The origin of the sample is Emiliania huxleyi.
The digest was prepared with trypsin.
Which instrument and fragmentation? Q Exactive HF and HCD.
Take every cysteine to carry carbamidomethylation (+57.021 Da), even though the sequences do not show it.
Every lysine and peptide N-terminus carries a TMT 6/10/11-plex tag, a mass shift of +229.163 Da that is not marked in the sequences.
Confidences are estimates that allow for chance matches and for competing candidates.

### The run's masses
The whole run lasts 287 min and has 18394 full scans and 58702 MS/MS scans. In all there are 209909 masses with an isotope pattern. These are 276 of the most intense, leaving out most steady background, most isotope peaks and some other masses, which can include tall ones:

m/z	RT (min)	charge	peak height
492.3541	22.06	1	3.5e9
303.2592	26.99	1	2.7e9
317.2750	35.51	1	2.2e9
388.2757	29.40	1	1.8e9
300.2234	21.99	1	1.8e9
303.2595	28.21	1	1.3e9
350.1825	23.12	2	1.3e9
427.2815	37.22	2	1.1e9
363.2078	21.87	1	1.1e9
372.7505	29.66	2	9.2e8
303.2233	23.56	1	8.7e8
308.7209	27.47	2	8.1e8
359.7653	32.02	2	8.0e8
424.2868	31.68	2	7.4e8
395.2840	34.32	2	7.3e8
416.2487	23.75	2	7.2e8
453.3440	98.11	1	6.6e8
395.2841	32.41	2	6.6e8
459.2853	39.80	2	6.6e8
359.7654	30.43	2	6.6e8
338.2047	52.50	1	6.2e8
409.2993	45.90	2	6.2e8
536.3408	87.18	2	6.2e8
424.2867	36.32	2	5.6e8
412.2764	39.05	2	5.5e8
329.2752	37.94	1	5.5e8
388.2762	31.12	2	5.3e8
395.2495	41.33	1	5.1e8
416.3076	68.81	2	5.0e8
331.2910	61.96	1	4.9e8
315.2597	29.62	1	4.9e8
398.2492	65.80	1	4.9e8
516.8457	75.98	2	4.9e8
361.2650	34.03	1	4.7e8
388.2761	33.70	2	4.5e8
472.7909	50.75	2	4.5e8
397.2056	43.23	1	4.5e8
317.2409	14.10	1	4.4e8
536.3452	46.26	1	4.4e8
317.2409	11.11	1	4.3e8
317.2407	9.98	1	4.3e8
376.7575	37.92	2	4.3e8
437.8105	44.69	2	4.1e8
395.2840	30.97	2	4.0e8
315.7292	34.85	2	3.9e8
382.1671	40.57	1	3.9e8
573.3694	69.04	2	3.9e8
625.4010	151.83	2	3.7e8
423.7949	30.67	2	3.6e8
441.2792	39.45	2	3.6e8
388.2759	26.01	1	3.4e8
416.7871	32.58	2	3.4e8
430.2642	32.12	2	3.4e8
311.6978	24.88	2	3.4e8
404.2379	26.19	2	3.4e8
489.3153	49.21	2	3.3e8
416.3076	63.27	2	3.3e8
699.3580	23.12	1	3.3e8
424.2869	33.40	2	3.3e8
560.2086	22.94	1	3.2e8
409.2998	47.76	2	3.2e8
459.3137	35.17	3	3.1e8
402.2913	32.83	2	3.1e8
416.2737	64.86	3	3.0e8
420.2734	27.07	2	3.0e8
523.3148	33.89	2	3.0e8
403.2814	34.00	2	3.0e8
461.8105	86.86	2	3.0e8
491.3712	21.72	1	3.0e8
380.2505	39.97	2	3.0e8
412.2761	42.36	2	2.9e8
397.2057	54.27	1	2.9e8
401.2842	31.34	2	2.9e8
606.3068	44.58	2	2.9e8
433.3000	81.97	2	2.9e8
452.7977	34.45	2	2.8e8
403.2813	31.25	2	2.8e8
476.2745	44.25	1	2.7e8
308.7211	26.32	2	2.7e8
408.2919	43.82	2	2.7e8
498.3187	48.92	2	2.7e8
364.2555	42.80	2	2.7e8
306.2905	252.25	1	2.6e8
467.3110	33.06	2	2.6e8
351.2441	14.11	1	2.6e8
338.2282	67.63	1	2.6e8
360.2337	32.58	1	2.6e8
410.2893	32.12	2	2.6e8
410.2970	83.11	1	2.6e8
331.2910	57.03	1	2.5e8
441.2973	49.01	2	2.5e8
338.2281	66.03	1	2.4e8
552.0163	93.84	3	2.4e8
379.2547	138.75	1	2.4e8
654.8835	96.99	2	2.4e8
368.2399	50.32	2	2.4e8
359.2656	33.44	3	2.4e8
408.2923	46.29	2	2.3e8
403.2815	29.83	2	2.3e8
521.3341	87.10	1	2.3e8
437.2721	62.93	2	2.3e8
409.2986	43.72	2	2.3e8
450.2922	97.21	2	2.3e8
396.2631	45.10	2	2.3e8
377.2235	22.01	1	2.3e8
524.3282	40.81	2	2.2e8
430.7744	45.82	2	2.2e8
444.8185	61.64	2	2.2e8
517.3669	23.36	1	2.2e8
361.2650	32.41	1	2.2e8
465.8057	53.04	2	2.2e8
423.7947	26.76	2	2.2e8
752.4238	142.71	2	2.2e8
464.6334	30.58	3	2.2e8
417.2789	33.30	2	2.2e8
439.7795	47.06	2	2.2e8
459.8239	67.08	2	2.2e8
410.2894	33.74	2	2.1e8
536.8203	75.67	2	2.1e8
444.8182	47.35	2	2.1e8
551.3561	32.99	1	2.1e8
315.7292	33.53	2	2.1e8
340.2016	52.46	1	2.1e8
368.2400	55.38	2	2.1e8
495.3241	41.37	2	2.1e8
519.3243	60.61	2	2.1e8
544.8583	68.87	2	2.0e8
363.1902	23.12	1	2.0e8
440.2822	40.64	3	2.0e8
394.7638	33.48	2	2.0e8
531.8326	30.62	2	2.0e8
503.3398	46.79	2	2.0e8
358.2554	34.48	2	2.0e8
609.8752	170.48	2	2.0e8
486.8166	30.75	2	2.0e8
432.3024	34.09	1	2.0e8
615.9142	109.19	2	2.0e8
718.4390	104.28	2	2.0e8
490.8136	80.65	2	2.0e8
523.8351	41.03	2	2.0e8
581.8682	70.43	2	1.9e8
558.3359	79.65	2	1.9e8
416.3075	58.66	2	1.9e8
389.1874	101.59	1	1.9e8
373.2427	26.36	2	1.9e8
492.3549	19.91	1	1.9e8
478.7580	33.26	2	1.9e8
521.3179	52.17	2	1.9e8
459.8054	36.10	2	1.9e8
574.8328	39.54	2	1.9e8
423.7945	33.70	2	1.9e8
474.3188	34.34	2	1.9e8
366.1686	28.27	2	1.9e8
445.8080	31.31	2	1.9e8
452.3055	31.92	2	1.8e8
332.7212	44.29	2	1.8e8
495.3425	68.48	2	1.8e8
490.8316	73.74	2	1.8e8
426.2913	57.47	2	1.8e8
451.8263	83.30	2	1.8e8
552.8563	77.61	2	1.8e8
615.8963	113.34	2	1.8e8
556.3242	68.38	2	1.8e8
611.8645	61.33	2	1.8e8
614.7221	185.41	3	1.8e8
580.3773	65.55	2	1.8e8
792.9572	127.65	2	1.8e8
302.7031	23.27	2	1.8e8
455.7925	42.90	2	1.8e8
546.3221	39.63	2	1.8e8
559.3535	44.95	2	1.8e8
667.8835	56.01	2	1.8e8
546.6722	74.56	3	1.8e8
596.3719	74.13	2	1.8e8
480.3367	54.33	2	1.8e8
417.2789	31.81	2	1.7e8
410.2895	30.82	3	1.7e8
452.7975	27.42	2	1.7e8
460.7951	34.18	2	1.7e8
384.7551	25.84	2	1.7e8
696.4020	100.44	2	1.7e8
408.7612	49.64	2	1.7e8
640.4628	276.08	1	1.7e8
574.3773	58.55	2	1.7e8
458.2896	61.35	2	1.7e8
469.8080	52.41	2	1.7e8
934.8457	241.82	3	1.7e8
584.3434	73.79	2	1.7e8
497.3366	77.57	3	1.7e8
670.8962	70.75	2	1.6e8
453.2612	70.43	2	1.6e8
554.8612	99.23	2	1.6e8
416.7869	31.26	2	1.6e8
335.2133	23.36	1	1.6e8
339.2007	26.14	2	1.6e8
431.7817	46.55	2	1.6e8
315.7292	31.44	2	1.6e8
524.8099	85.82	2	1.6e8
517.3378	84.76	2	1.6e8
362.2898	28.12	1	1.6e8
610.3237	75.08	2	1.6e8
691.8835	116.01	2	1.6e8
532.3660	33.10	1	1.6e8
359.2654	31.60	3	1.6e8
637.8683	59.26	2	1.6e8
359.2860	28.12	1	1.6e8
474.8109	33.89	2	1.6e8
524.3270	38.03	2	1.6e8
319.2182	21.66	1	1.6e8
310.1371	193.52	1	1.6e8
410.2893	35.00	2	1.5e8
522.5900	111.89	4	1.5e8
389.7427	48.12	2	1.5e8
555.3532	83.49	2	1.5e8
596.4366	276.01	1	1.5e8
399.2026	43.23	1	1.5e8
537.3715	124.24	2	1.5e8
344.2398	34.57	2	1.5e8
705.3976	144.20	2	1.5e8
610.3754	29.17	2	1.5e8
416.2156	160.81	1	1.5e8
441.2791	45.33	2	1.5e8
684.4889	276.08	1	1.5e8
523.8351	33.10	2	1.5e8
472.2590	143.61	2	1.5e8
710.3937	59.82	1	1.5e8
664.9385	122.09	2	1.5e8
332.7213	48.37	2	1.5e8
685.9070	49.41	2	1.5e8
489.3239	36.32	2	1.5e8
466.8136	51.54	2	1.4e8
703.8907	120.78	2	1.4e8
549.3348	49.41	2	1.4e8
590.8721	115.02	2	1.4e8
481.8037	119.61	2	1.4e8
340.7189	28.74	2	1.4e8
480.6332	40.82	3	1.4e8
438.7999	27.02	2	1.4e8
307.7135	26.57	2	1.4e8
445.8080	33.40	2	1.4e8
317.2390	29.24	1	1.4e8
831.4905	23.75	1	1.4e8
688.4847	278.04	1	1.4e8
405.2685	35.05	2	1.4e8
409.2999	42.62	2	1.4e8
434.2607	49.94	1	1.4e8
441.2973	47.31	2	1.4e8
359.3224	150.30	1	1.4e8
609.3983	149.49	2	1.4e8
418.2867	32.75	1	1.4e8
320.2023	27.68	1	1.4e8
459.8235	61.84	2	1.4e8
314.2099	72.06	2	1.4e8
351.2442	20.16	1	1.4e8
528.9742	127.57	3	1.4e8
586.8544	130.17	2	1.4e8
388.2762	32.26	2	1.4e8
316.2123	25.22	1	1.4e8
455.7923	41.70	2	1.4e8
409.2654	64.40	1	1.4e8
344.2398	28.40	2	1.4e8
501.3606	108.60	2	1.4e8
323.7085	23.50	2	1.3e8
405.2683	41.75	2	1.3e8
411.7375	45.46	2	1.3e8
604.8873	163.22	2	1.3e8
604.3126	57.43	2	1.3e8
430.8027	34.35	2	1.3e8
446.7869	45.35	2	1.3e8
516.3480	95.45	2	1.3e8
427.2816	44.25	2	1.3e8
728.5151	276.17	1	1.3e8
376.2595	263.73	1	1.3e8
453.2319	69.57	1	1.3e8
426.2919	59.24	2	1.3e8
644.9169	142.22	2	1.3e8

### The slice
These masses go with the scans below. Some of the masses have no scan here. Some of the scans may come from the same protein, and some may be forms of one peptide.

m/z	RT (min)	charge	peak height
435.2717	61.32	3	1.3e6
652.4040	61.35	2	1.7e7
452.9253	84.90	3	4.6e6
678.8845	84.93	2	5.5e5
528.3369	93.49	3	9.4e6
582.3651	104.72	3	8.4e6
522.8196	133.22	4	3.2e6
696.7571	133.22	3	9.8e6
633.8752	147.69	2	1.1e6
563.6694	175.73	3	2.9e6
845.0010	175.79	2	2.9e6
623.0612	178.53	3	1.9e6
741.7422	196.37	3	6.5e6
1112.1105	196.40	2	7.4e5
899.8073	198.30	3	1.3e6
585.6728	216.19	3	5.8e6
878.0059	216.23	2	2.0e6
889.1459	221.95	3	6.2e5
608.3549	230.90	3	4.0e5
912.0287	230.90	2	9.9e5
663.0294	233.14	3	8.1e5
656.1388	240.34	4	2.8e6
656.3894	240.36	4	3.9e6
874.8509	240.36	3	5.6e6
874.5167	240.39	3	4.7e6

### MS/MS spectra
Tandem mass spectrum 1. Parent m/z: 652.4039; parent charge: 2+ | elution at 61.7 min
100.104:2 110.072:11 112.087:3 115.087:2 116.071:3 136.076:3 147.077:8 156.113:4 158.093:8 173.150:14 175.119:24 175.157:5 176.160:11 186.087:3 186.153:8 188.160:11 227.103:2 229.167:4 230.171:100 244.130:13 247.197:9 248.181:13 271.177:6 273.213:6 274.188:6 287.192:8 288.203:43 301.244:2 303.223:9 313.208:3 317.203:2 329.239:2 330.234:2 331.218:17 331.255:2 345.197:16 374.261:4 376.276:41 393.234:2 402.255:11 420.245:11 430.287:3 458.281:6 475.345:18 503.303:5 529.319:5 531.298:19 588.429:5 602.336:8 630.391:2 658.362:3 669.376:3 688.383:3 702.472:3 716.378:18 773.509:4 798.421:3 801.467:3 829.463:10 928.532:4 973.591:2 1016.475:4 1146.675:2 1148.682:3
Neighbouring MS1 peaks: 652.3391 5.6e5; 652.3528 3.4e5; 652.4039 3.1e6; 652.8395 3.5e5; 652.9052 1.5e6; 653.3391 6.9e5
Peptide: TAEANIVK (high)
From: Isocitrate dehydrogenase, NADP-dependent (IDH1, R1CPY1)
Fragment assignments: 230.171 cleaved tag | 303.223 a1 | 331.218 b1 | 374.261 a2 | 376.276 y1 | 402.255 b2 | 475.345 y2 | 503.303 a3 | 531.298 b3 | 588.429 y3 | 602.336 b4 | 688.383 a5 | 702.472 y4 | 716.378 b5 | 773.509 y5 | 801.467 a6 | 829.463 b6 | 928.532 b7 | 973.591 y7

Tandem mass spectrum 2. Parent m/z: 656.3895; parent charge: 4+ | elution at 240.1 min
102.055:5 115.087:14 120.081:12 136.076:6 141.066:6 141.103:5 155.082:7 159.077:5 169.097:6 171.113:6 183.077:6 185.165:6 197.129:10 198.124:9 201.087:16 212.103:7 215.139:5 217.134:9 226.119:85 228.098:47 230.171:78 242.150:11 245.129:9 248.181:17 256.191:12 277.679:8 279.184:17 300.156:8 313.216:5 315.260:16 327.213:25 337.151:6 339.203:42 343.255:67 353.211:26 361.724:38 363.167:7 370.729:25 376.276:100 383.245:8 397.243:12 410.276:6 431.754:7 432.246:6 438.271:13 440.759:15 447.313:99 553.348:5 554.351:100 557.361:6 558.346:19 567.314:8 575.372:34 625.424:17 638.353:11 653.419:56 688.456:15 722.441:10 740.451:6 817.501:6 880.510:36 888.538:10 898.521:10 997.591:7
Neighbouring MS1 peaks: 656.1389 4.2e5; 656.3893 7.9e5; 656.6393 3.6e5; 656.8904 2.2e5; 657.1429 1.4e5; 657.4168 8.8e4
Peptide: LPNVSASVPQLVEAVAELQAK isolated at M+1 (high)
From: Isocitrate dehydrogenase, NADP-dependent (IDH1, R1CPY1)
Fragment assignments: 102.055 imm E | 141.066 SA-H2O internal | 159.077 SA internal | 171.113 AV internal | 183.077 EA-H2O internal | 197.129 VP internal | 198.124 PQ-CO internal | 201.087 EA internal | 212.103 PN internal | 226.119 PQ internal | 230.171 cleaved tag | 242.150 QL internal | 300.156 VEA internal | 315.260 a1 | 339.203 PQL internal | 343.255 b1 | 376.276 y1 | 438.271 VPQL internal | 447.313 y2 | 554.351 b3 | 557.361 y3-H2O | 558.346 y3-NH3 | 567.314 PQLVE internal | 575.372 y3 | 625.424 a4 | 638.353 PQLVEA internal | 653.419 b4 | 688.456 y4 | 722.441 b5-H2O | 740.451 b5 | 817.501 y5 | 880.510 b7-H2O | 888.538 y6 | 898.521 b7 | 997.591 b8

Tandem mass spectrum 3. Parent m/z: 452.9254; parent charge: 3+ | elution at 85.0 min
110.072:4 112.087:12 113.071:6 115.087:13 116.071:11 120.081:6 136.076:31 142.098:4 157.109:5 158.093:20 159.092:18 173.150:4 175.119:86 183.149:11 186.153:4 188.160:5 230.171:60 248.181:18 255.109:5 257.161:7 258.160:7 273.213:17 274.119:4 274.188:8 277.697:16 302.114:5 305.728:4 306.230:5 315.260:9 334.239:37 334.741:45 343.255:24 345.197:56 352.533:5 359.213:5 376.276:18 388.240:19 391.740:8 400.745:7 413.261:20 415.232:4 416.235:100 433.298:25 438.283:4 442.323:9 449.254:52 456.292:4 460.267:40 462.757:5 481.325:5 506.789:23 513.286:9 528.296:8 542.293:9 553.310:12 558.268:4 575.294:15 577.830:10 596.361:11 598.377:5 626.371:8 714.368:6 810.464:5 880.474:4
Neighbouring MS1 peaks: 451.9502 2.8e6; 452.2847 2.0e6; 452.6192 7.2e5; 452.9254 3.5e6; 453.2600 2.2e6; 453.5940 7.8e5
Peptide: DAPIRDWVR (high)
From: a variant or close relative of Isocitrate dehydrogenase, NADP-dependent (IDH1, R1CPY1)
Fragment assignments: 112.087 imm R-NH3 | 157.109 y1-H2O | 158.093 y1-NH3 | 159.092 imm W | 175.119 y1 | 230.171 cleaved tag | 257.161 y2-NH3 | 274.119 DW-CO internal | 274.188 y2 | 302.114 DW internal | 345.197 b1 | 388.240 a2 | 391.740 b5²⁺ | 416.235 b2 | 438.283 APIR internal | 449.254 b6²⁺ | 460.267 y3 | 462.757 y7-NH3²⁺ | 506.789 y8²⁺ | 513.286 b3 | 542.293 b7²⁺ | 558.268 y4-NH3 | 575.294 y4 | 598.377 a4 | 626.371 b4 | 714.368 y5-NH3 | 880.474 b6-NH3

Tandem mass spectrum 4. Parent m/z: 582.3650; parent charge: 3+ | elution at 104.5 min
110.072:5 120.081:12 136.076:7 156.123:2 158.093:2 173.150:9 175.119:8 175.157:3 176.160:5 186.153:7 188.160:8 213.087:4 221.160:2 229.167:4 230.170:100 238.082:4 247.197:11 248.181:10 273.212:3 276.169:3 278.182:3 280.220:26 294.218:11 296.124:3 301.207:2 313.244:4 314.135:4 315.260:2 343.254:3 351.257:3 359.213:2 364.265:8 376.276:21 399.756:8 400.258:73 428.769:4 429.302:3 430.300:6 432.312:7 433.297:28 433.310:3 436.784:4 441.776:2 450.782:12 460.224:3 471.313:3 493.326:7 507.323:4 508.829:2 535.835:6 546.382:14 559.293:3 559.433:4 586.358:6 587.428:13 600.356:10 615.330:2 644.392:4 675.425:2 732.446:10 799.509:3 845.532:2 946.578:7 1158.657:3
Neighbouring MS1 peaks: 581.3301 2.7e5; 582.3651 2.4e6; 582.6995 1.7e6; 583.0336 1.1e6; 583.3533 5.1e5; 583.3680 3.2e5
Peptide: KPDTLGELGK (high)
From: a variant or close relative of Isocitrate dehydrogenase, NADP-dependent (IDH1, R1CPY1)
Fragment assignments: 213.087 PD internal | 230.170 cleaved tag | 294.218 b1²⁺ | 296.124 PDT-H2O internal | 314.135 PDT internal | 376.276 y1 | 400.258 b3²⁺ | 433.297 y2 | 441.776 b4-H2O²⁺ | 450.782 b4²⁺ | 507.323 b5²⁺ | 535.835 b6²⁺ | 546.382 y3 | 559.433 a1 | 587.428 b1 | 600.356 b7²⁺ | 675.425 y4 | 732.446 y5 | 799.509 b3 | 845.532 y6 | 946.578 y7 | 1158.657 y9

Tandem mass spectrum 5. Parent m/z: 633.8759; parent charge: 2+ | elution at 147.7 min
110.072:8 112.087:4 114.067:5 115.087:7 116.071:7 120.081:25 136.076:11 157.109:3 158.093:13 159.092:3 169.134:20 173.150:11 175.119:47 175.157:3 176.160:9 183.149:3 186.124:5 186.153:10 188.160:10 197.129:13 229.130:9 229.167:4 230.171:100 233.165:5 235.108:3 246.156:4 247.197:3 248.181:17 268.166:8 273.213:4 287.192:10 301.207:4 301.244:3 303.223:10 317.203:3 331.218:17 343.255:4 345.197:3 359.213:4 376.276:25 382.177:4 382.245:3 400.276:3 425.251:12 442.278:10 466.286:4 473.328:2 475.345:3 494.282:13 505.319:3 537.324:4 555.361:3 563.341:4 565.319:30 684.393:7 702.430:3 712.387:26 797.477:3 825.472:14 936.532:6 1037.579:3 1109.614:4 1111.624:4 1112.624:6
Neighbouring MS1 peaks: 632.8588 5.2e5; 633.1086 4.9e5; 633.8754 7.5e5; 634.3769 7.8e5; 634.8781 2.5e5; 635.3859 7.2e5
Peptide: TYAFLPVAR (high)
From: Isocitrate dehydrogenase, NADP-dependent (IDH1, R1CPY1)
Fragment assignments: 112.087 imm R-NH3 | 120.081 imm F | 136.076 imm Y | 157.109 y1-H2O | 158.093 y1-NH3 | 169.134 PV-CO internal | 175.119 y1 | 197.129 PV internal | 229.130 y2-NH3 | 230.171 cleaved tag | 235.108 YA internal | 246.156 y2 | 268.166 PVA internal | 303.223 a1 | 331.218 b1 | 382.177 YAF internal | 425.251 y4-NH3 | 442.278 y4 | 466.286 a2 | 494.282 b2 | 537.324 a3 | 555.361 y5 | 565.319 b3 | 684.393 a4 | 702.430 y6 | 712.387 b4 | 797.477 a5 | 825.472 b5 | 936.532 y8

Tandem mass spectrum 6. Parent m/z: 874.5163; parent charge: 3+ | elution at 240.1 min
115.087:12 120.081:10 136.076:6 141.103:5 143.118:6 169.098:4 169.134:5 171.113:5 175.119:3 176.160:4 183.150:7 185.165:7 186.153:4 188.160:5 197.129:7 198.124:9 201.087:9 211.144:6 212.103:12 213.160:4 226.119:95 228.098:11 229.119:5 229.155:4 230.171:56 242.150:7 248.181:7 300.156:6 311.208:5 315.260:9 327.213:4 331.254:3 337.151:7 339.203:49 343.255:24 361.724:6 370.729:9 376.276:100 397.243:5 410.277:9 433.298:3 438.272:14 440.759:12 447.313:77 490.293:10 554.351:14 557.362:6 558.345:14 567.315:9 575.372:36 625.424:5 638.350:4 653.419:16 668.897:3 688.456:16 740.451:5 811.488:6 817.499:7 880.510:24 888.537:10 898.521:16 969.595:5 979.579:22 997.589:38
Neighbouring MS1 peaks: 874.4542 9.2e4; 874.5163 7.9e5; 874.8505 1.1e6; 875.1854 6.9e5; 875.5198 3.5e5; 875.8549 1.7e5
Peptide: LPNVSASVPQLVEAVAELQAK (high)
From: Isocitrate dehydrogenase, NADP-dependent (IDH1, R1CPY1)
Fragment assignments: 143.118 AV-CO internal | 169.134 VP-CO internal | 171.113 AV internal | 185.165 LV-CO internal | 197.129 VP internal | 198.124 PQ-CO internal | 201.087 EA internal | 212.103 PN internal | 213.160 LV internal | 226.119 PQ internal | 229.119 VE internal | 230.171 cleaved tag | 242.150 QL internal | 300.156 VEA internal | 315.260 a1 | 339.203 PQL internal | 343.255 b1 | 376.276 y1 | 438.272 VPQL internal | 447.313 y2 | 554.351 b3 | 557.362 y3-H2O | 558.345 y3-NH3 | 567.315 PQLVE internal | 575.372 y3 | 625.424 a4 | 638.350 PQLVEA internal | 653.419 b4 | 688.456 y4 | 740.451 b5 | 811.488 b6 | 817.499 y5 | 880.510 b7-H2O | 888.537 y6 | 898.521 b7 | 969.595 y7-H2O | 979.579 b8-H2O | 997.589 b8

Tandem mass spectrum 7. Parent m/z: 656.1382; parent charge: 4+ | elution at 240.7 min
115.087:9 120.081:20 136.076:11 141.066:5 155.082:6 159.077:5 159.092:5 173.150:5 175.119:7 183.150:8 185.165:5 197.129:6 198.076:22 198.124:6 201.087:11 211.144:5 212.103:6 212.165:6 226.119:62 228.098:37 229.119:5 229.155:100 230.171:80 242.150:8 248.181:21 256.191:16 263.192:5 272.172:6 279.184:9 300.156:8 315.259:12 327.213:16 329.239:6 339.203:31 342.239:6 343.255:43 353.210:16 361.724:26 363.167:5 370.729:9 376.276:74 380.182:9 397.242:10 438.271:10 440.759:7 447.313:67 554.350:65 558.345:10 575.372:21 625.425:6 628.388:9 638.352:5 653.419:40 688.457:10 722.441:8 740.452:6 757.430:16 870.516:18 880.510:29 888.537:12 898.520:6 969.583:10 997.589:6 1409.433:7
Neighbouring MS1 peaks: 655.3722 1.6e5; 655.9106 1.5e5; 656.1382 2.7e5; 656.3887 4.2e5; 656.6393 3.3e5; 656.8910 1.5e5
The same neutral mass as scan 6, in a different charge state. Shared peaks include that scan's b5, b7, b8, y1, y2, y3, y4 and y6.
Peptide: LPNVSASVPQLVEAVAELQAK (high)
From: Isocitrate dehydrogenase, NADP-dependent (IDH1, R1CPY1)
Fragment assignments: 230.171 cleaved tag | 242.150 AVA internal | 300.156 VEA internal | 315.259 a1 | 339.203 PQL internal | 343.255 b1 | 376.276 y1 | 438.271 VPQL internal | 447.313 y2 | 554.350 b3 | 558.345 y3-NH3 | 575.372 y3 | 625.425 a4 | 638.352 PQLVEA internal | 653.419 b4 | 688.457 y4 | 722.441 b5-H2O | 740.452 b5 | 880.510 b7-H2O | 888.537 y6 | 898.520 b7 | 997.589 b8

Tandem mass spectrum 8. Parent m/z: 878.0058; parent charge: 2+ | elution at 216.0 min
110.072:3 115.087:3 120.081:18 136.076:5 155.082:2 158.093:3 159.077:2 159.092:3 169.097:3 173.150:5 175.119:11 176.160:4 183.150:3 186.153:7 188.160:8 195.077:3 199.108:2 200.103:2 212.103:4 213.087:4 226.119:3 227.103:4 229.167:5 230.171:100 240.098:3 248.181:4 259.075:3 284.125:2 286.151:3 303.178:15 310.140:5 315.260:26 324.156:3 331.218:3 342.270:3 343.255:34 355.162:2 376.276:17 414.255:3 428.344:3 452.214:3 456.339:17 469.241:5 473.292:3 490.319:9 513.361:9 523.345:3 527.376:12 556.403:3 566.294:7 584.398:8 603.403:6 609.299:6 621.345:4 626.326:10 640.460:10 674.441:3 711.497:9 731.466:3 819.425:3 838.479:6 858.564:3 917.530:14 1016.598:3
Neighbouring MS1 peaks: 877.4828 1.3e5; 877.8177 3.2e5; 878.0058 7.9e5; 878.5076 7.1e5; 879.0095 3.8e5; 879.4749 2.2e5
Peptide: ILGAFADVLPPEQR (high)
From: Isocitrate dehydrogenase, NADP-dependent (IDH1, R1CPY1)
Fragment assignments: 120.081 imm F | 158.093 y1-NH3 | 175.119 y1 | 230.171 cleaved tag | 286.151 y2-NH3 | 303.178 y2 | 315.260 a1 | 324.156 PPE internal | 343.255 b1 | 355.162 PEQ internal | 428.344 a2 | 452.214 PPEQ internal | 456.339 b2 | 513.361 b3 | 556.403 a4 | 584.398 b4 | 609.299 y5-NH3 | 626.326 y5 | 731.466 b5 | 838.479 y7 | 917.530 b7 | 1016.598 b8

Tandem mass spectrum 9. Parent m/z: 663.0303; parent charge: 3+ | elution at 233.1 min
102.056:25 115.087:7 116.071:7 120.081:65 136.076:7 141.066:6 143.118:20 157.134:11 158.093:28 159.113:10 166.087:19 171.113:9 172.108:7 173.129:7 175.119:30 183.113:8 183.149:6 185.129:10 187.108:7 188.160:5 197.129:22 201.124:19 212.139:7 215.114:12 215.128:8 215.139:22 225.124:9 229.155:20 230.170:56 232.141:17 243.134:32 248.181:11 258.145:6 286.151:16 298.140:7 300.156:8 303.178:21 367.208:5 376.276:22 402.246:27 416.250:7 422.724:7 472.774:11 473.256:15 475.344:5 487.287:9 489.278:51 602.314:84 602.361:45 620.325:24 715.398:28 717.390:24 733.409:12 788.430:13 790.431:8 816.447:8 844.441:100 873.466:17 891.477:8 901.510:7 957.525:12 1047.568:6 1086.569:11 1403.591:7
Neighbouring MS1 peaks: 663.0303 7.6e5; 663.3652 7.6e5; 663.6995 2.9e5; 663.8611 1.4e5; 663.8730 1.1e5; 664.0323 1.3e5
Peptide: WADIELELADISVAGR (high)
From: Isocitrate dehydrogenase, NADP-dependent (IDH1, R1CPY1)
Fragment assignments: 102.056 imm E | 143.118 VA-CO internal | 157.134 LA-CO internal | 158.093 y1-NH3 | 159.113 SV-CO internal | 171.113 VA internal | 173.129 IS-CO internal | 175.119 y1 | 183.113 IS-H2O internal | 185.129 LA internal | 187.108 SV internal | 201.124 IS internal | 215.114 y2-NH3 | 215.139 IE-CO internal | 225.124 IE-H2O internal | 230.170 cleaved tag | 232.141 y2 | 243.134 IE internal | 258.145 SVA internal | 286.151 y3-NH3 | 300.156 ADI internal | 303.178 y3 | 402.246 y4 | 416.250 b1 | 487.287 b2 | 489.278 y5 | 602.314 b3 | 602.361 y6 | 715.398 b4 | 717.390 y7 | 788.430 y8 | 816.447 a5 | 844.441 b5 | 901.510 y9 | 957.525 b6 | 1086.569 b7

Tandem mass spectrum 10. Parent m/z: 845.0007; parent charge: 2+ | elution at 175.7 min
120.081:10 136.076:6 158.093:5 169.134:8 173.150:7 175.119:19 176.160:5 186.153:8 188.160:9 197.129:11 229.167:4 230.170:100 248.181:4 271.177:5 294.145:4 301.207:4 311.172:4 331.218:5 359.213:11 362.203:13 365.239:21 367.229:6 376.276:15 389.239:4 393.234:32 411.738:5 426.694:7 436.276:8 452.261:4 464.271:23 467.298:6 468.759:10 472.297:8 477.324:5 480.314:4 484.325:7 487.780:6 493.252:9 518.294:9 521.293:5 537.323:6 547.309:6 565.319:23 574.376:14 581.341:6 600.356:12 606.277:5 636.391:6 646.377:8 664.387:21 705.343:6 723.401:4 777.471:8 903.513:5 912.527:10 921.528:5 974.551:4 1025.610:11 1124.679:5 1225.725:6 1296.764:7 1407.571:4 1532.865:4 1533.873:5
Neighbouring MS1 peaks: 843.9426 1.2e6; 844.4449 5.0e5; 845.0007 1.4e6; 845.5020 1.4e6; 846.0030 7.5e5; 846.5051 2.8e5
Peptide: YATVLGSAVNPVLR (high)
From: Isocitrate dehydrogenase, NADP-dependent (IDH1, R1CPY1)
Fragment assignments: 136.076 imm Y | 158.093 y1-NH3 | 169.134 PV-CO internal | 175.119 y1 | 197.129 PV internal | 230.170 cleaved tag | 271.177 y2-NH3 | 311.172 VNP internal | 365.239 a1 | 393.234 b1 | 436.276 a2 | 464.271 b2 | 467.298 y4-NH3 | 484.325 y4 | 537.323 a3 | 547.309 b3-H2O | 565.319 b3 | 581.341 y5-NH3 | 636.391 a4 | 646.377 b4-H2O | 664.387 b4 | 777.471 b5 | 903.513 b7-H2O | 912.527 y9 | 921.528 b7 | 974.551 b8-H2O | 1025.610 y10 | 1124.679 y11 | 1225.725 y12 | 1296.764 y13

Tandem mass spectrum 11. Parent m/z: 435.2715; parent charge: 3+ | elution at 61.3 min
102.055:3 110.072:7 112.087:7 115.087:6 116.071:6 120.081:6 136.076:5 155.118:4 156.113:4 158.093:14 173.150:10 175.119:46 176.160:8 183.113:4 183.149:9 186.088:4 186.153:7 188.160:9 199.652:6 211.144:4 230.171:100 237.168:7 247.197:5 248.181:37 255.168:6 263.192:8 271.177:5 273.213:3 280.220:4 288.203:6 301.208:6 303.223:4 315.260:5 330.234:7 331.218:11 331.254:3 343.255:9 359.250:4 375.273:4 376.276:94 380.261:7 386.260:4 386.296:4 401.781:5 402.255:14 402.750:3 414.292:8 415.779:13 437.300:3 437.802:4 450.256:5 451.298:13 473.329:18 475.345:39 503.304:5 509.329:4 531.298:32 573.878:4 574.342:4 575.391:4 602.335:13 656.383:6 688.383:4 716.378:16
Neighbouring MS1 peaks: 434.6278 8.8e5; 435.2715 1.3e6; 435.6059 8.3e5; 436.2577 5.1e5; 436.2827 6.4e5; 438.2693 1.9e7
Same neutral mass as scan 1, in a different charge state and at about the same time. The peaks in common include that scan's b1, b2, b3, b4, b5, y1 and y2.
Peptide: TAEANIVK (high)
From: Isocitrate dehydrogenase, NADP-dependent (IDH1, R1CPY1)
Fragment assignments: 102.055 imm E | 230.171 cleaved tag | 303.223 a1 | 331.218 b1 | 359.250 y1-NH3 | 376.276 y1 | 402.255 b2 | 475.345 y2 | 503.304 a3 | 531.298 b3 | 574.342 a4 | 602.335 b4 | 688.383 a5 | 716.378 b5

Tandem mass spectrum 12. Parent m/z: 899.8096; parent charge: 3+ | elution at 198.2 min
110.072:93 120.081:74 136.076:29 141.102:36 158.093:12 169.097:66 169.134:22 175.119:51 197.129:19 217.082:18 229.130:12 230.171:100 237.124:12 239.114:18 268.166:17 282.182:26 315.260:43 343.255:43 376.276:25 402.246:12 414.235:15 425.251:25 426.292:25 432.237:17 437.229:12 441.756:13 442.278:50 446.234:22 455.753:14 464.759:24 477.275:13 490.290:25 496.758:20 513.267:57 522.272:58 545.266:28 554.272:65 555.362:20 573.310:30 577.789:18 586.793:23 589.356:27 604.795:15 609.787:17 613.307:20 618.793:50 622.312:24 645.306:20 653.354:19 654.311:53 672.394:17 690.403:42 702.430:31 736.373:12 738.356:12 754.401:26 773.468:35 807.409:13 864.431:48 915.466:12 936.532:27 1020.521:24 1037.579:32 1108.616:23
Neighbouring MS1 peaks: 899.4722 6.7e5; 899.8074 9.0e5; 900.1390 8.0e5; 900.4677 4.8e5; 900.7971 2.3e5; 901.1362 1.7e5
Peptide: IM(ox)YTHTDEAPALATYAFLPVAR isolated at M+1 (high)
From: Isocitrate dehydrogenase, NADP-dependent (IDH1, R1CPY1)
Fragment assignments: 110.072 imm H | 120.081 imm F | 136.076 imm Y | 141.102 AP-CO internal | 158.093 y1-NH3 | 169.097 AP internal | 169.134 PV-CO internal | 175.119 y1 | 197.129 PV internal | 217.082 TD internal | 229.130 y2-NH3 | 230.171 cleaved tag | 239.114 TH internal | 268.166 PVA internal | 282.182 PAL internal | 315.260 a1 | 343.255 b1 | 425.251 y4-NH3 | 426.292 b2-CH4SO | 437.229 b5-H2O²⁺ | 442.278 y4 | 446.234 b5²⁺ | 490.290 b2 | 496.758 b6²⁺ | 545.266 b7-H2O²⁺ | 554.272 b7²⁺ | 555.362 y5 | 589.356 b3-CH4SO | 609.787 b8-H2O²⁺ | 618.793 b8²⁺ | 645.306 b9-H2O²⁺ | 653.354 b3 | 654.311 b9²⁺ | 690.403 b4-CH4SO | 702.430 y6 | 736.373 y20³⁺ | 738.356 b11²⁺ | 754.401 b4 | 773.468 y7 | 936.532 y8 | 1037.579 y9 | 1108.616 y10

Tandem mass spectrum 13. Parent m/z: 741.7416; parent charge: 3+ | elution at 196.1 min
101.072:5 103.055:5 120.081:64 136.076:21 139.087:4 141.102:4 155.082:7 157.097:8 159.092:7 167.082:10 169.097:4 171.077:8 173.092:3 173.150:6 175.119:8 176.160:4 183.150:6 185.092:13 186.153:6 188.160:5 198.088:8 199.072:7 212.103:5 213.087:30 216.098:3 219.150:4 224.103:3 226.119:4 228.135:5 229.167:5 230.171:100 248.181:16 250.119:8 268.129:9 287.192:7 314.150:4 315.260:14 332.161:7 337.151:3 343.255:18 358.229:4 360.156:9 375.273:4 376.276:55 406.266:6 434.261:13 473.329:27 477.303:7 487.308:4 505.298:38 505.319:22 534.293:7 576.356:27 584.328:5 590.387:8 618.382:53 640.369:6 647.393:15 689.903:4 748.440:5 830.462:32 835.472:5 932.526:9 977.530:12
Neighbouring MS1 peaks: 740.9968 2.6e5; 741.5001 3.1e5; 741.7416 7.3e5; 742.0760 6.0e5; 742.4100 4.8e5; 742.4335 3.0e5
Peptide: GFALPDFVQSPSTAAEK (high)
From: Isocitrate dehydrogenase, NADP-dependent (IDH1, R1CPY1)
Fragment assignments: 101.072 imm Q | 120.081 imm F | 155.082 TA-H2O internal | 157.097 SP-CO internal | 167.082 SP-H2O internal | 173.092 TA internal | 185.092 SP internal | 198.088 QS-H2O internal | 213.087 PD internal | 216.098 QS internal | 228.135 VQ internal | 230.171 cleaved tag | 287.192 b1 | 360.156 PDF internal | 376.276 y1 | 406.266 a2 | 434.261 b2 | 477.303 a3 | 487.308 y2-H2O | 505.298 b3 | 505.319 y2 | 576.356 y3 | 590.387 a4 | 618.382 b4 | 647.393 y4 | 748.440 y5 | 830.462 b6 | 835.472 y6 | 932.526 y7 | 977.530 b7

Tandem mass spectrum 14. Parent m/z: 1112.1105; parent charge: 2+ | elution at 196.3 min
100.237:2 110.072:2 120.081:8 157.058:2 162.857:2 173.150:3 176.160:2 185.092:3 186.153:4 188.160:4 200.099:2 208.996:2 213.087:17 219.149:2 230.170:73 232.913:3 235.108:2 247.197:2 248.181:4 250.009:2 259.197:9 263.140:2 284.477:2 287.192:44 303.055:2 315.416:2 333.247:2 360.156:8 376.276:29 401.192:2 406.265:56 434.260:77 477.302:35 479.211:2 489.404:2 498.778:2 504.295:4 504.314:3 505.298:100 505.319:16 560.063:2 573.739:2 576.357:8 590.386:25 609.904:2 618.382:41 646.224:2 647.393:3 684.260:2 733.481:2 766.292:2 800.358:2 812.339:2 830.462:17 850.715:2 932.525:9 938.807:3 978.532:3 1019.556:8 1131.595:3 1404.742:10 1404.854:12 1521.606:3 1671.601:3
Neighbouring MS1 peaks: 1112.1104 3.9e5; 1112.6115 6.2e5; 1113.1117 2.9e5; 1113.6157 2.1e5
The same neutral mass as scan 13, at another charge and at about the same time. Shared peaks include that scan's b3, b4, b6, y1, y2, y3, y4 and y7.
Peptide: GFALPDFVQSPSTAAEK (high)
From: Isocitrate dehydrogenase, NADP-dependent (IDH1, R1CPY1)
Fragment assignments: 120.081 imm F | 185.092 SP internal | 213.087 PD internal | 230.170 cleaved tag | 259.197 a1 | 287.192 b1 | 360.156 PDF internal | 376.276 y1 | 406.265 a2 | 434.260 b2 | 477.302 a3 | 505.298 b3 | 505.319 y2 | 576.357 y3 | 590.386 a4 | 618.382 b4 | 647.393 y4 | 830.462 b6 | 932.525 y7 | 1019.556 y8

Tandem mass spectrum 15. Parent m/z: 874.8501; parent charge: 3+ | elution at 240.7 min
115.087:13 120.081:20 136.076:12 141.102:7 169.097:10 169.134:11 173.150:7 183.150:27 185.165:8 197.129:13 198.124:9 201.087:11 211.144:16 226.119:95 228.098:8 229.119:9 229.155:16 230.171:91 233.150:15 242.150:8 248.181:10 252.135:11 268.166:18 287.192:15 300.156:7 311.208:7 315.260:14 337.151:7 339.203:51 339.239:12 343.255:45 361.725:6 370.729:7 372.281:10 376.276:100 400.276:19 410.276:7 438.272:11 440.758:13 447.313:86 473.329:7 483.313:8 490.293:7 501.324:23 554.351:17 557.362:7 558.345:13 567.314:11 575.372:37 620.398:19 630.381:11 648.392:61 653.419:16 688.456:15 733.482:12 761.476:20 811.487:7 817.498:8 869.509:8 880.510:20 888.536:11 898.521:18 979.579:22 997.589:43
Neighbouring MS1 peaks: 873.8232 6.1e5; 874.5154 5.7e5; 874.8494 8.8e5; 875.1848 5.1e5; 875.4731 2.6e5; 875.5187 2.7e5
Peptide: LPNVSASVPQLVEAVAELQAK isolated at M+1 (high)
From: Isocitrate dehydrogenase, NADP-dependent (IDH1, R1CPY1)
Fragment assignments: 230.171 cleaved tag | 242.150 AVA internal | 300.156 VEA internal | 315.260 a1 | 339.203 PQL internal | 343.255 b1 | 376.276 y1 | 438.272 VPQL internal | 447.313 y2 | 554.351 b3 | 557.362 y3-H2O | 558.345 y3-NH3 | 567.314 PQLVE internal | 575.372 y3 | 653.419 b4 | 688.456 y4 | 811.487 b6 | 817.498 y5 | 880.510 b7-H2O | 888.536 y6 | 898.521 b7 | 979.579 b8-H2O | 997.589 b8

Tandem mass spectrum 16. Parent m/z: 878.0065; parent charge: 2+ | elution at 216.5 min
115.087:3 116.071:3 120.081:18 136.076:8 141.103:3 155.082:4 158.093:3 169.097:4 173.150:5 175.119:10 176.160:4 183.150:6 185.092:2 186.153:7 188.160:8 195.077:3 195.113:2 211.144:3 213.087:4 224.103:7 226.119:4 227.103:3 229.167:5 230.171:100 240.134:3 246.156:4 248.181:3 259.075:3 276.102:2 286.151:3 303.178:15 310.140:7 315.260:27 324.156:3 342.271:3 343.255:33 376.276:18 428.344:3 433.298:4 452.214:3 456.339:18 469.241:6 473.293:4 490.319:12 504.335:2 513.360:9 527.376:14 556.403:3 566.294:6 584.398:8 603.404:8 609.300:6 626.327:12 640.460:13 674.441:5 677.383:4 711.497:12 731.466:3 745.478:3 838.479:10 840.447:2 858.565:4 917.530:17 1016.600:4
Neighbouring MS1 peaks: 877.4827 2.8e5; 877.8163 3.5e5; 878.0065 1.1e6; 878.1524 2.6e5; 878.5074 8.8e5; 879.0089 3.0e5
The same precursor as scan 8. Shared peaks include scan 8's b4, b5, b7, b8, y1, y2, y5 and y7.
Peptide: ILGAFADVLPPEQR (high)
From: Isocitrate dehydrogenase, NADP-dependent (IDH1, R1CPY1)
Fragment assignments: 120.081 imm F | 158.093 y1-NH3 | 175.119 y1 | 230.171 cleaved tag | 286.151 y2-NH3 | 303.178 y2 | 315.260 a1 | 324.156 PPE internal | 343.255 b1 | 428.344 a2 | 452.214 PPEQ internal | 456.339 b2 | 513.360 b3 | 556.403 a4 | 584.398 b4 | 609.300 y5-NH3 | 626.327 y5 | 731.466 b5 | 838.479 y7 | 917.530 b7 | 1016.600 b8

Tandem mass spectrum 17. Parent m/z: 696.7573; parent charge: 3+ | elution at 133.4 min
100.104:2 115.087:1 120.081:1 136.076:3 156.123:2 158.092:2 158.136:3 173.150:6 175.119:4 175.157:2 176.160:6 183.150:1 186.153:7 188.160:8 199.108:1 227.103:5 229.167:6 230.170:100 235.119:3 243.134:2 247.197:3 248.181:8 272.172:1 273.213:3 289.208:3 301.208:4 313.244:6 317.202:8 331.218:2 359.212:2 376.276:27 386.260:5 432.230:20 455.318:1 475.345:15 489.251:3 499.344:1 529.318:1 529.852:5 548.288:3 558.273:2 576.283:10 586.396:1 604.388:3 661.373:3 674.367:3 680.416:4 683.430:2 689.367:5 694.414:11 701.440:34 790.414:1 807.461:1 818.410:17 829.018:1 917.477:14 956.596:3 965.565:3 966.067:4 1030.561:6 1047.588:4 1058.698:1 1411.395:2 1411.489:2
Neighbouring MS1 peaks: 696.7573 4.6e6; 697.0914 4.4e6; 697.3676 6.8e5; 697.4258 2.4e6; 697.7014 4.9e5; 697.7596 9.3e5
Peptide: SDGSIEVLKPEVK (high)
From: Isocitrate dehydrogenase, NADP-dependent (IDH1, R1CPY1)
Fragment assignments: 199.108 PE-CO internal | 227.103 PE internal | 230.170 cleaved tag | 243.134 IE internal | 289.208 a1 | 317.202 b1 | 376.276 y1 | 432.230 b2 | 455.318 KP internal | 475.345 y2 | 489.251 b3 | 529.852 y5²⁺ | 548.288 a4 | 558.273 b4-H2O | 576.283 b4 | 586.396 y6²⁺ | 604.388 y3 | 661.373 a5 | 683.430 y4-H2O | 689.367 b5 | 694.414 b9²⁺ | 701.440 y4 | 790.414 a6 | 807.461 b11²⁺ | 818.410 b6 | 829.018 y11²⁺ | 917.477 b7 | 1030.561 b8 | 1058.698 y5

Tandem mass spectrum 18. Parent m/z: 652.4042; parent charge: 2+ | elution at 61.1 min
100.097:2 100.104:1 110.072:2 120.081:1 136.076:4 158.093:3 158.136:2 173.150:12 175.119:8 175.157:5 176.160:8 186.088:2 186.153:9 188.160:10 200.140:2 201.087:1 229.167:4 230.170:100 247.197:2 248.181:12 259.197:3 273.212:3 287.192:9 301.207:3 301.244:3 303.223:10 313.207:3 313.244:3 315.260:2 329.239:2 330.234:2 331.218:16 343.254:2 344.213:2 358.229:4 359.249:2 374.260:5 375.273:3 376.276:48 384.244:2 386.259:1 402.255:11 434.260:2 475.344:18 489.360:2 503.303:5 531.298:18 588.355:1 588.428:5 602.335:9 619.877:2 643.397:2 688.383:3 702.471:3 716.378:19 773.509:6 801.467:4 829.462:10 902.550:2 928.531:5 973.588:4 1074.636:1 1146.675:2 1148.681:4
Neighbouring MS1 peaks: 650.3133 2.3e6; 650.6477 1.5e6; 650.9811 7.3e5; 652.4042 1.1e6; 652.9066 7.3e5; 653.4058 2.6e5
Same precursor as scan 1. The peaks in common include that scan's b6, b7, y1, y2, y3, y4, y5 and y7.
Peptide: TAEANIVK (high)
From: Isocitrate dehydrogenase, NADP-dependent (IDH1, R1CPY1)
Fragment assignments: 158.093 AN-CO internal | 186.088 AN internal | 201.087 AE internal | 230.170 cleaved tag | 303.223 a1 | 331.218 b1 | 359.249 y1-NH3 | 374.260 a2 | 376.276 y1 | 384.244 b2-H2O | 402.255 b2 | 475.344 y2 | 503.303 a3 | 531.298 b3 | 588.428 y3 | 602.335 b4 | 643.397 prec-H2O²⁺ | 688.383 a5 | 702.471 y4 | 716.378 b5 | 773.509 y5 | 801.467 a6 | 829.462 b6 | 902.550 y6 | 928.531 b7 | 973.588 y7

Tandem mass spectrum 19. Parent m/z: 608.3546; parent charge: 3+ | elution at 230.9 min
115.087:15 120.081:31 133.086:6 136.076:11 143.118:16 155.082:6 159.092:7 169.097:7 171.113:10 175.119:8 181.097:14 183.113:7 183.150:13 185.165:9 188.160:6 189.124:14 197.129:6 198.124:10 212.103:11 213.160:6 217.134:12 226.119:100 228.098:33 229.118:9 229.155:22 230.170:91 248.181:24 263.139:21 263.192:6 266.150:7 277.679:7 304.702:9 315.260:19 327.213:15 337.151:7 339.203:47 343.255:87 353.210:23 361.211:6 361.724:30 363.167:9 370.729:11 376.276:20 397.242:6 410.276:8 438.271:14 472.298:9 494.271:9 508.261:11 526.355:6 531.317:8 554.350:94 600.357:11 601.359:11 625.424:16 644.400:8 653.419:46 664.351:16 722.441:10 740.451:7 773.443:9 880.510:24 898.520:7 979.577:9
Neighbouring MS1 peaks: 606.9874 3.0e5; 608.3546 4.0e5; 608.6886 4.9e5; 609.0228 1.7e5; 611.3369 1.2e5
Compared with scan 7, this peptide measures about 798.48 Da lighter. The peaks in common include scan 7's b1, b3, b4, b5 and b7.
Peptide: LPNVSASVPQLVEAVA (fairly high)
From: Isocitrate dehydrogenase, NADP-dependent (IDH1, R1CPY1)
Fragment assignments: 171.113 y2-H2O | 189.124 y2 | 230.170 cleaved tag | 315.260 a1 | 339.203 PQL internal | 343.255 b1 | 438.271 VPQL internal | 494.271 y15³⁺ | 526.355 a3 | 554.350 b3 | 601.359 y6 | 625.424 a4 | 653.419 b4 | 722.441 b5-H2O | 740.451 b5 | 880.510 b7-H2O | 898.520 b7 | 979.577 b8-H2O

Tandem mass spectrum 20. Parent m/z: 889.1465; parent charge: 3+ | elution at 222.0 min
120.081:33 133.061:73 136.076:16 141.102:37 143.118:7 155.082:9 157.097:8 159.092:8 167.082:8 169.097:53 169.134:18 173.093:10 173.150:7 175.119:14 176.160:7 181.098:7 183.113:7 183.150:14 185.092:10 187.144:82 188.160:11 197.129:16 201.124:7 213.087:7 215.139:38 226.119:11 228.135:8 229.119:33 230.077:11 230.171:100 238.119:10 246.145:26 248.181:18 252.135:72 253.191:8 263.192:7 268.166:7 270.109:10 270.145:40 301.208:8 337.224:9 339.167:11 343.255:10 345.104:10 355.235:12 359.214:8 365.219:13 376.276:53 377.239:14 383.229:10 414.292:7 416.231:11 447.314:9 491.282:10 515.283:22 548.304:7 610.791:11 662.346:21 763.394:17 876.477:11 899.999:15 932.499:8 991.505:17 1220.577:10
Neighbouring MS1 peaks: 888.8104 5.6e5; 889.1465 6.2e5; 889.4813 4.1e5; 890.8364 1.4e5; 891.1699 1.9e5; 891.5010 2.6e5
Peptide: none found

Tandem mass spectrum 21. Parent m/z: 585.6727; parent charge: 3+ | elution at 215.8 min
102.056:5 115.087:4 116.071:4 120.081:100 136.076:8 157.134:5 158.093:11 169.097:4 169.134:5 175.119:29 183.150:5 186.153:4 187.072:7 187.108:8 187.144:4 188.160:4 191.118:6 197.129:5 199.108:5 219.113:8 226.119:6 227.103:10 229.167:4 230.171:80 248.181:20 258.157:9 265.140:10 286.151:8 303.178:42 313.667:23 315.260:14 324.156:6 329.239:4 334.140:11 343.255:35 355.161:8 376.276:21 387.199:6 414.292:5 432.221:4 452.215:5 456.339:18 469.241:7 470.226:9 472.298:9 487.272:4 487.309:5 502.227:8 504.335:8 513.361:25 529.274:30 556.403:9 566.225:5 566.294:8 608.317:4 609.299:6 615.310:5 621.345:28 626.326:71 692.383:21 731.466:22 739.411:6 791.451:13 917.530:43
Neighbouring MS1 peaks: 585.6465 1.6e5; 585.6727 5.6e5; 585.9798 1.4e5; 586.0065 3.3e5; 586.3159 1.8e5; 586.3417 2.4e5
Same neutral mass as scan 8, at another charge and at about the same time. Shared peaks include scan 8's b1, b2, b3, b5, b7, y1, y2 and y5.
Peptide: ILGAFADVLPPEQR (high)
From: Isocitrate dehydrogenase, NADP-dependent (IDH1, R1CPY1)
Fragment assignments: 102.056 imm E | 120.081 imm F | 158.093 y1-NH3 | 175.119 y1 | 187.072 AD internal | 191.118 AF-CO internal | 199.108 PE-CO internal | 219.113 AF internal | 227.103 PE internal | 230.171 cleaved tag | 265.140 y4²⁺ | 286.151 y2-NH3 | 303.178 y2 | 313.667 y5²⁺ | 315.260 a1 | 324.156 PPE internal | 334.140 FAD internal | 343.255 b1 | 355.161 PEQ internal | 432.221 y3 | 452.215 PPEQ internal | 456.339 b2 | 513.361 b3 | 529.274 y4 | 608.317 y5-H2O | 609.299 y5-NH3 | 626.326 y5 | 731.466 b5 | 739.411 y6 | 917.530 b7

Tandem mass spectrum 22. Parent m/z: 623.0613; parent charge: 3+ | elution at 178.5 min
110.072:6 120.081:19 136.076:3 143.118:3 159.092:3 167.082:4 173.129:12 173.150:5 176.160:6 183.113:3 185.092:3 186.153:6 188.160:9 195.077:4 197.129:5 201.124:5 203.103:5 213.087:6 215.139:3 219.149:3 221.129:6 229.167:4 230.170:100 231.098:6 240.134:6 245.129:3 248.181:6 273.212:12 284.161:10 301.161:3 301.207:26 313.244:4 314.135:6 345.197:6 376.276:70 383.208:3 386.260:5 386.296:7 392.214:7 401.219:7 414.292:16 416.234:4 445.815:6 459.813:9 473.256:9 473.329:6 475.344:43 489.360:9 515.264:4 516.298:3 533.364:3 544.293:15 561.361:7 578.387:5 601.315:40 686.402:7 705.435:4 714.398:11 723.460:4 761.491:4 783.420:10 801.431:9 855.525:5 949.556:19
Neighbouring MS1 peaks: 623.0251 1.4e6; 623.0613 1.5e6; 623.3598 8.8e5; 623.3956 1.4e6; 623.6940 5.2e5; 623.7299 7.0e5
Peptide: unknown

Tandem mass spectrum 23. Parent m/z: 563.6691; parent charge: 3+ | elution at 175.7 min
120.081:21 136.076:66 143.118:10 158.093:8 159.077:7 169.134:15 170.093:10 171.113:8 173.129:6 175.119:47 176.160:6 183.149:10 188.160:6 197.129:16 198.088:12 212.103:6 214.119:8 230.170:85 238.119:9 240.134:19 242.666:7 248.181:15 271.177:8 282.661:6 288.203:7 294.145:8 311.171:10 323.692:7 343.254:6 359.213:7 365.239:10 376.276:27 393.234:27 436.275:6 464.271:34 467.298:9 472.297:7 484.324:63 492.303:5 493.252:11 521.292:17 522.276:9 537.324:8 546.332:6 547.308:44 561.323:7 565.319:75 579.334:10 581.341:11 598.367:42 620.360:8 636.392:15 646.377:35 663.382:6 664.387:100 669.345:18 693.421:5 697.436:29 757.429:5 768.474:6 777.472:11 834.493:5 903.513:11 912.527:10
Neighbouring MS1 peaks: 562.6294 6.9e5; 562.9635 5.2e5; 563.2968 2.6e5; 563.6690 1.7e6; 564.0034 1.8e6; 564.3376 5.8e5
The same neutral mass as scan 10, at another charge and at about the same time. Shared peaks include scan 10's b1, b2, b3, b4, b5, y1, y4 and y9.
Peptide: YATVLGSAVNPVLR (high)
From: Isocitrate dehydrogenase, NADP-dependent (IDH1, R1CPY1)
Fragment assignments: 136.076 imm Y | 143.118 LG-CO internal | 158.093 y1-NH3 | 159.077 SA internal | 169.134 PV-CO internal | 171.113 LG internal | 175.119 y1 | 197.129 PV internal | 212.103 NP internal | 214.119 VN internal | 230.170 cleaved tag | 242.666 y4²⁺ | 271.177 y2-NH3 | 288.203 y2 | 311.171 VNP internal | 365.239 a1 | 393.234 b1 | 436.275 a2 | 464.271 b2 | 467.298 y4-NH3 | 484.324 y4 | 537.324 a3 | 547.308 b3-H2O | 565.319 b3 | 581.341 y5-NH3 | 598.367 y5 | 636.392 a4 | 646.377 b4-H2O | 664.387 b4 | 697.436 y6 | 768.474 y7 | 777.472 b5 | 834.493 b6 | 903.513 b7-H2O | 912.527 y9

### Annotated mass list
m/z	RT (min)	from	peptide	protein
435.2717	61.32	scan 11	TAEANIVK	IDH1
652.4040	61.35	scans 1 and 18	TAEANIVK	IDH1
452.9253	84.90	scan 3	DAPIRDWVR	a variant or close relative of IDH1
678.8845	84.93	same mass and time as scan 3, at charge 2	DAPIRDWVR	a variant or close relative of IDH1
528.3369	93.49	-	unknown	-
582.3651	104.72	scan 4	KPDTLGELGK	a variant or close relative of IDH1
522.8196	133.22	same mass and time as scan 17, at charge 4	SDGSIEVLKPEVK	IDH1
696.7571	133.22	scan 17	SDGSIEVLKPEVK	IDH1
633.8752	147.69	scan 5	TYAFLPVAR	IDH1
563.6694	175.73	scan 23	YATVLGSAVNPVLR	IDH1
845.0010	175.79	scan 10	YATVLGSAVNPVLR	IDH1
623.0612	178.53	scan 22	unknown	-
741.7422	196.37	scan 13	GFALPDFVQSPSTAAEK	IDH1
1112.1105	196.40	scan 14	GFALPDFVQSPSTAAEK	IDH1
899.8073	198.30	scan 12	IM(ox)YTHTDEAPALATYAFLPVAR isolated at M+1	IDH1
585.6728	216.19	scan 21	ILGAFADVLPPEQR	IDH1
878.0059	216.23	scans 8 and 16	ILGAFADVLPPEQR	IDH1
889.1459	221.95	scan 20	unknown	-
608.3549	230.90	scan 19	LPNVSASVPQLVEAVA	IDH1
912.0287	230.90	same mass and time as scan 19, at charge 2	LPNVSASVPQLVEAVA	IDH1
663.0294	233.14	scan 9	WADIELELADISVAGR	IDH1
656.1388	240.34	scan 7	LPNVSASVPQLVEAVAELQAK	IDH1
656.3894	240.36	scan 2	LPNVSASVPQLVEAVAELQAK isolated at M+1	IDH1
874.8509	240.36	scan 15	LPNVSASVPQLVEAVAELQAK isolated at M+1	IDH1
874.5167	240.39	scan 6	LPNVSASVPQLVEAVAELQAK	IDH1

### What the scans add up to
- Scans 1, 2, 3, 4, 5, 6, 7, 8, 9, 10, 11, 12, 13, 14, 15, 16, 17, 18, 19, 21 and 23: 12 peptides of Isocitrate dehydrogenase, NADP-dependent (IDH1, R1CPY1) or of its close relatives.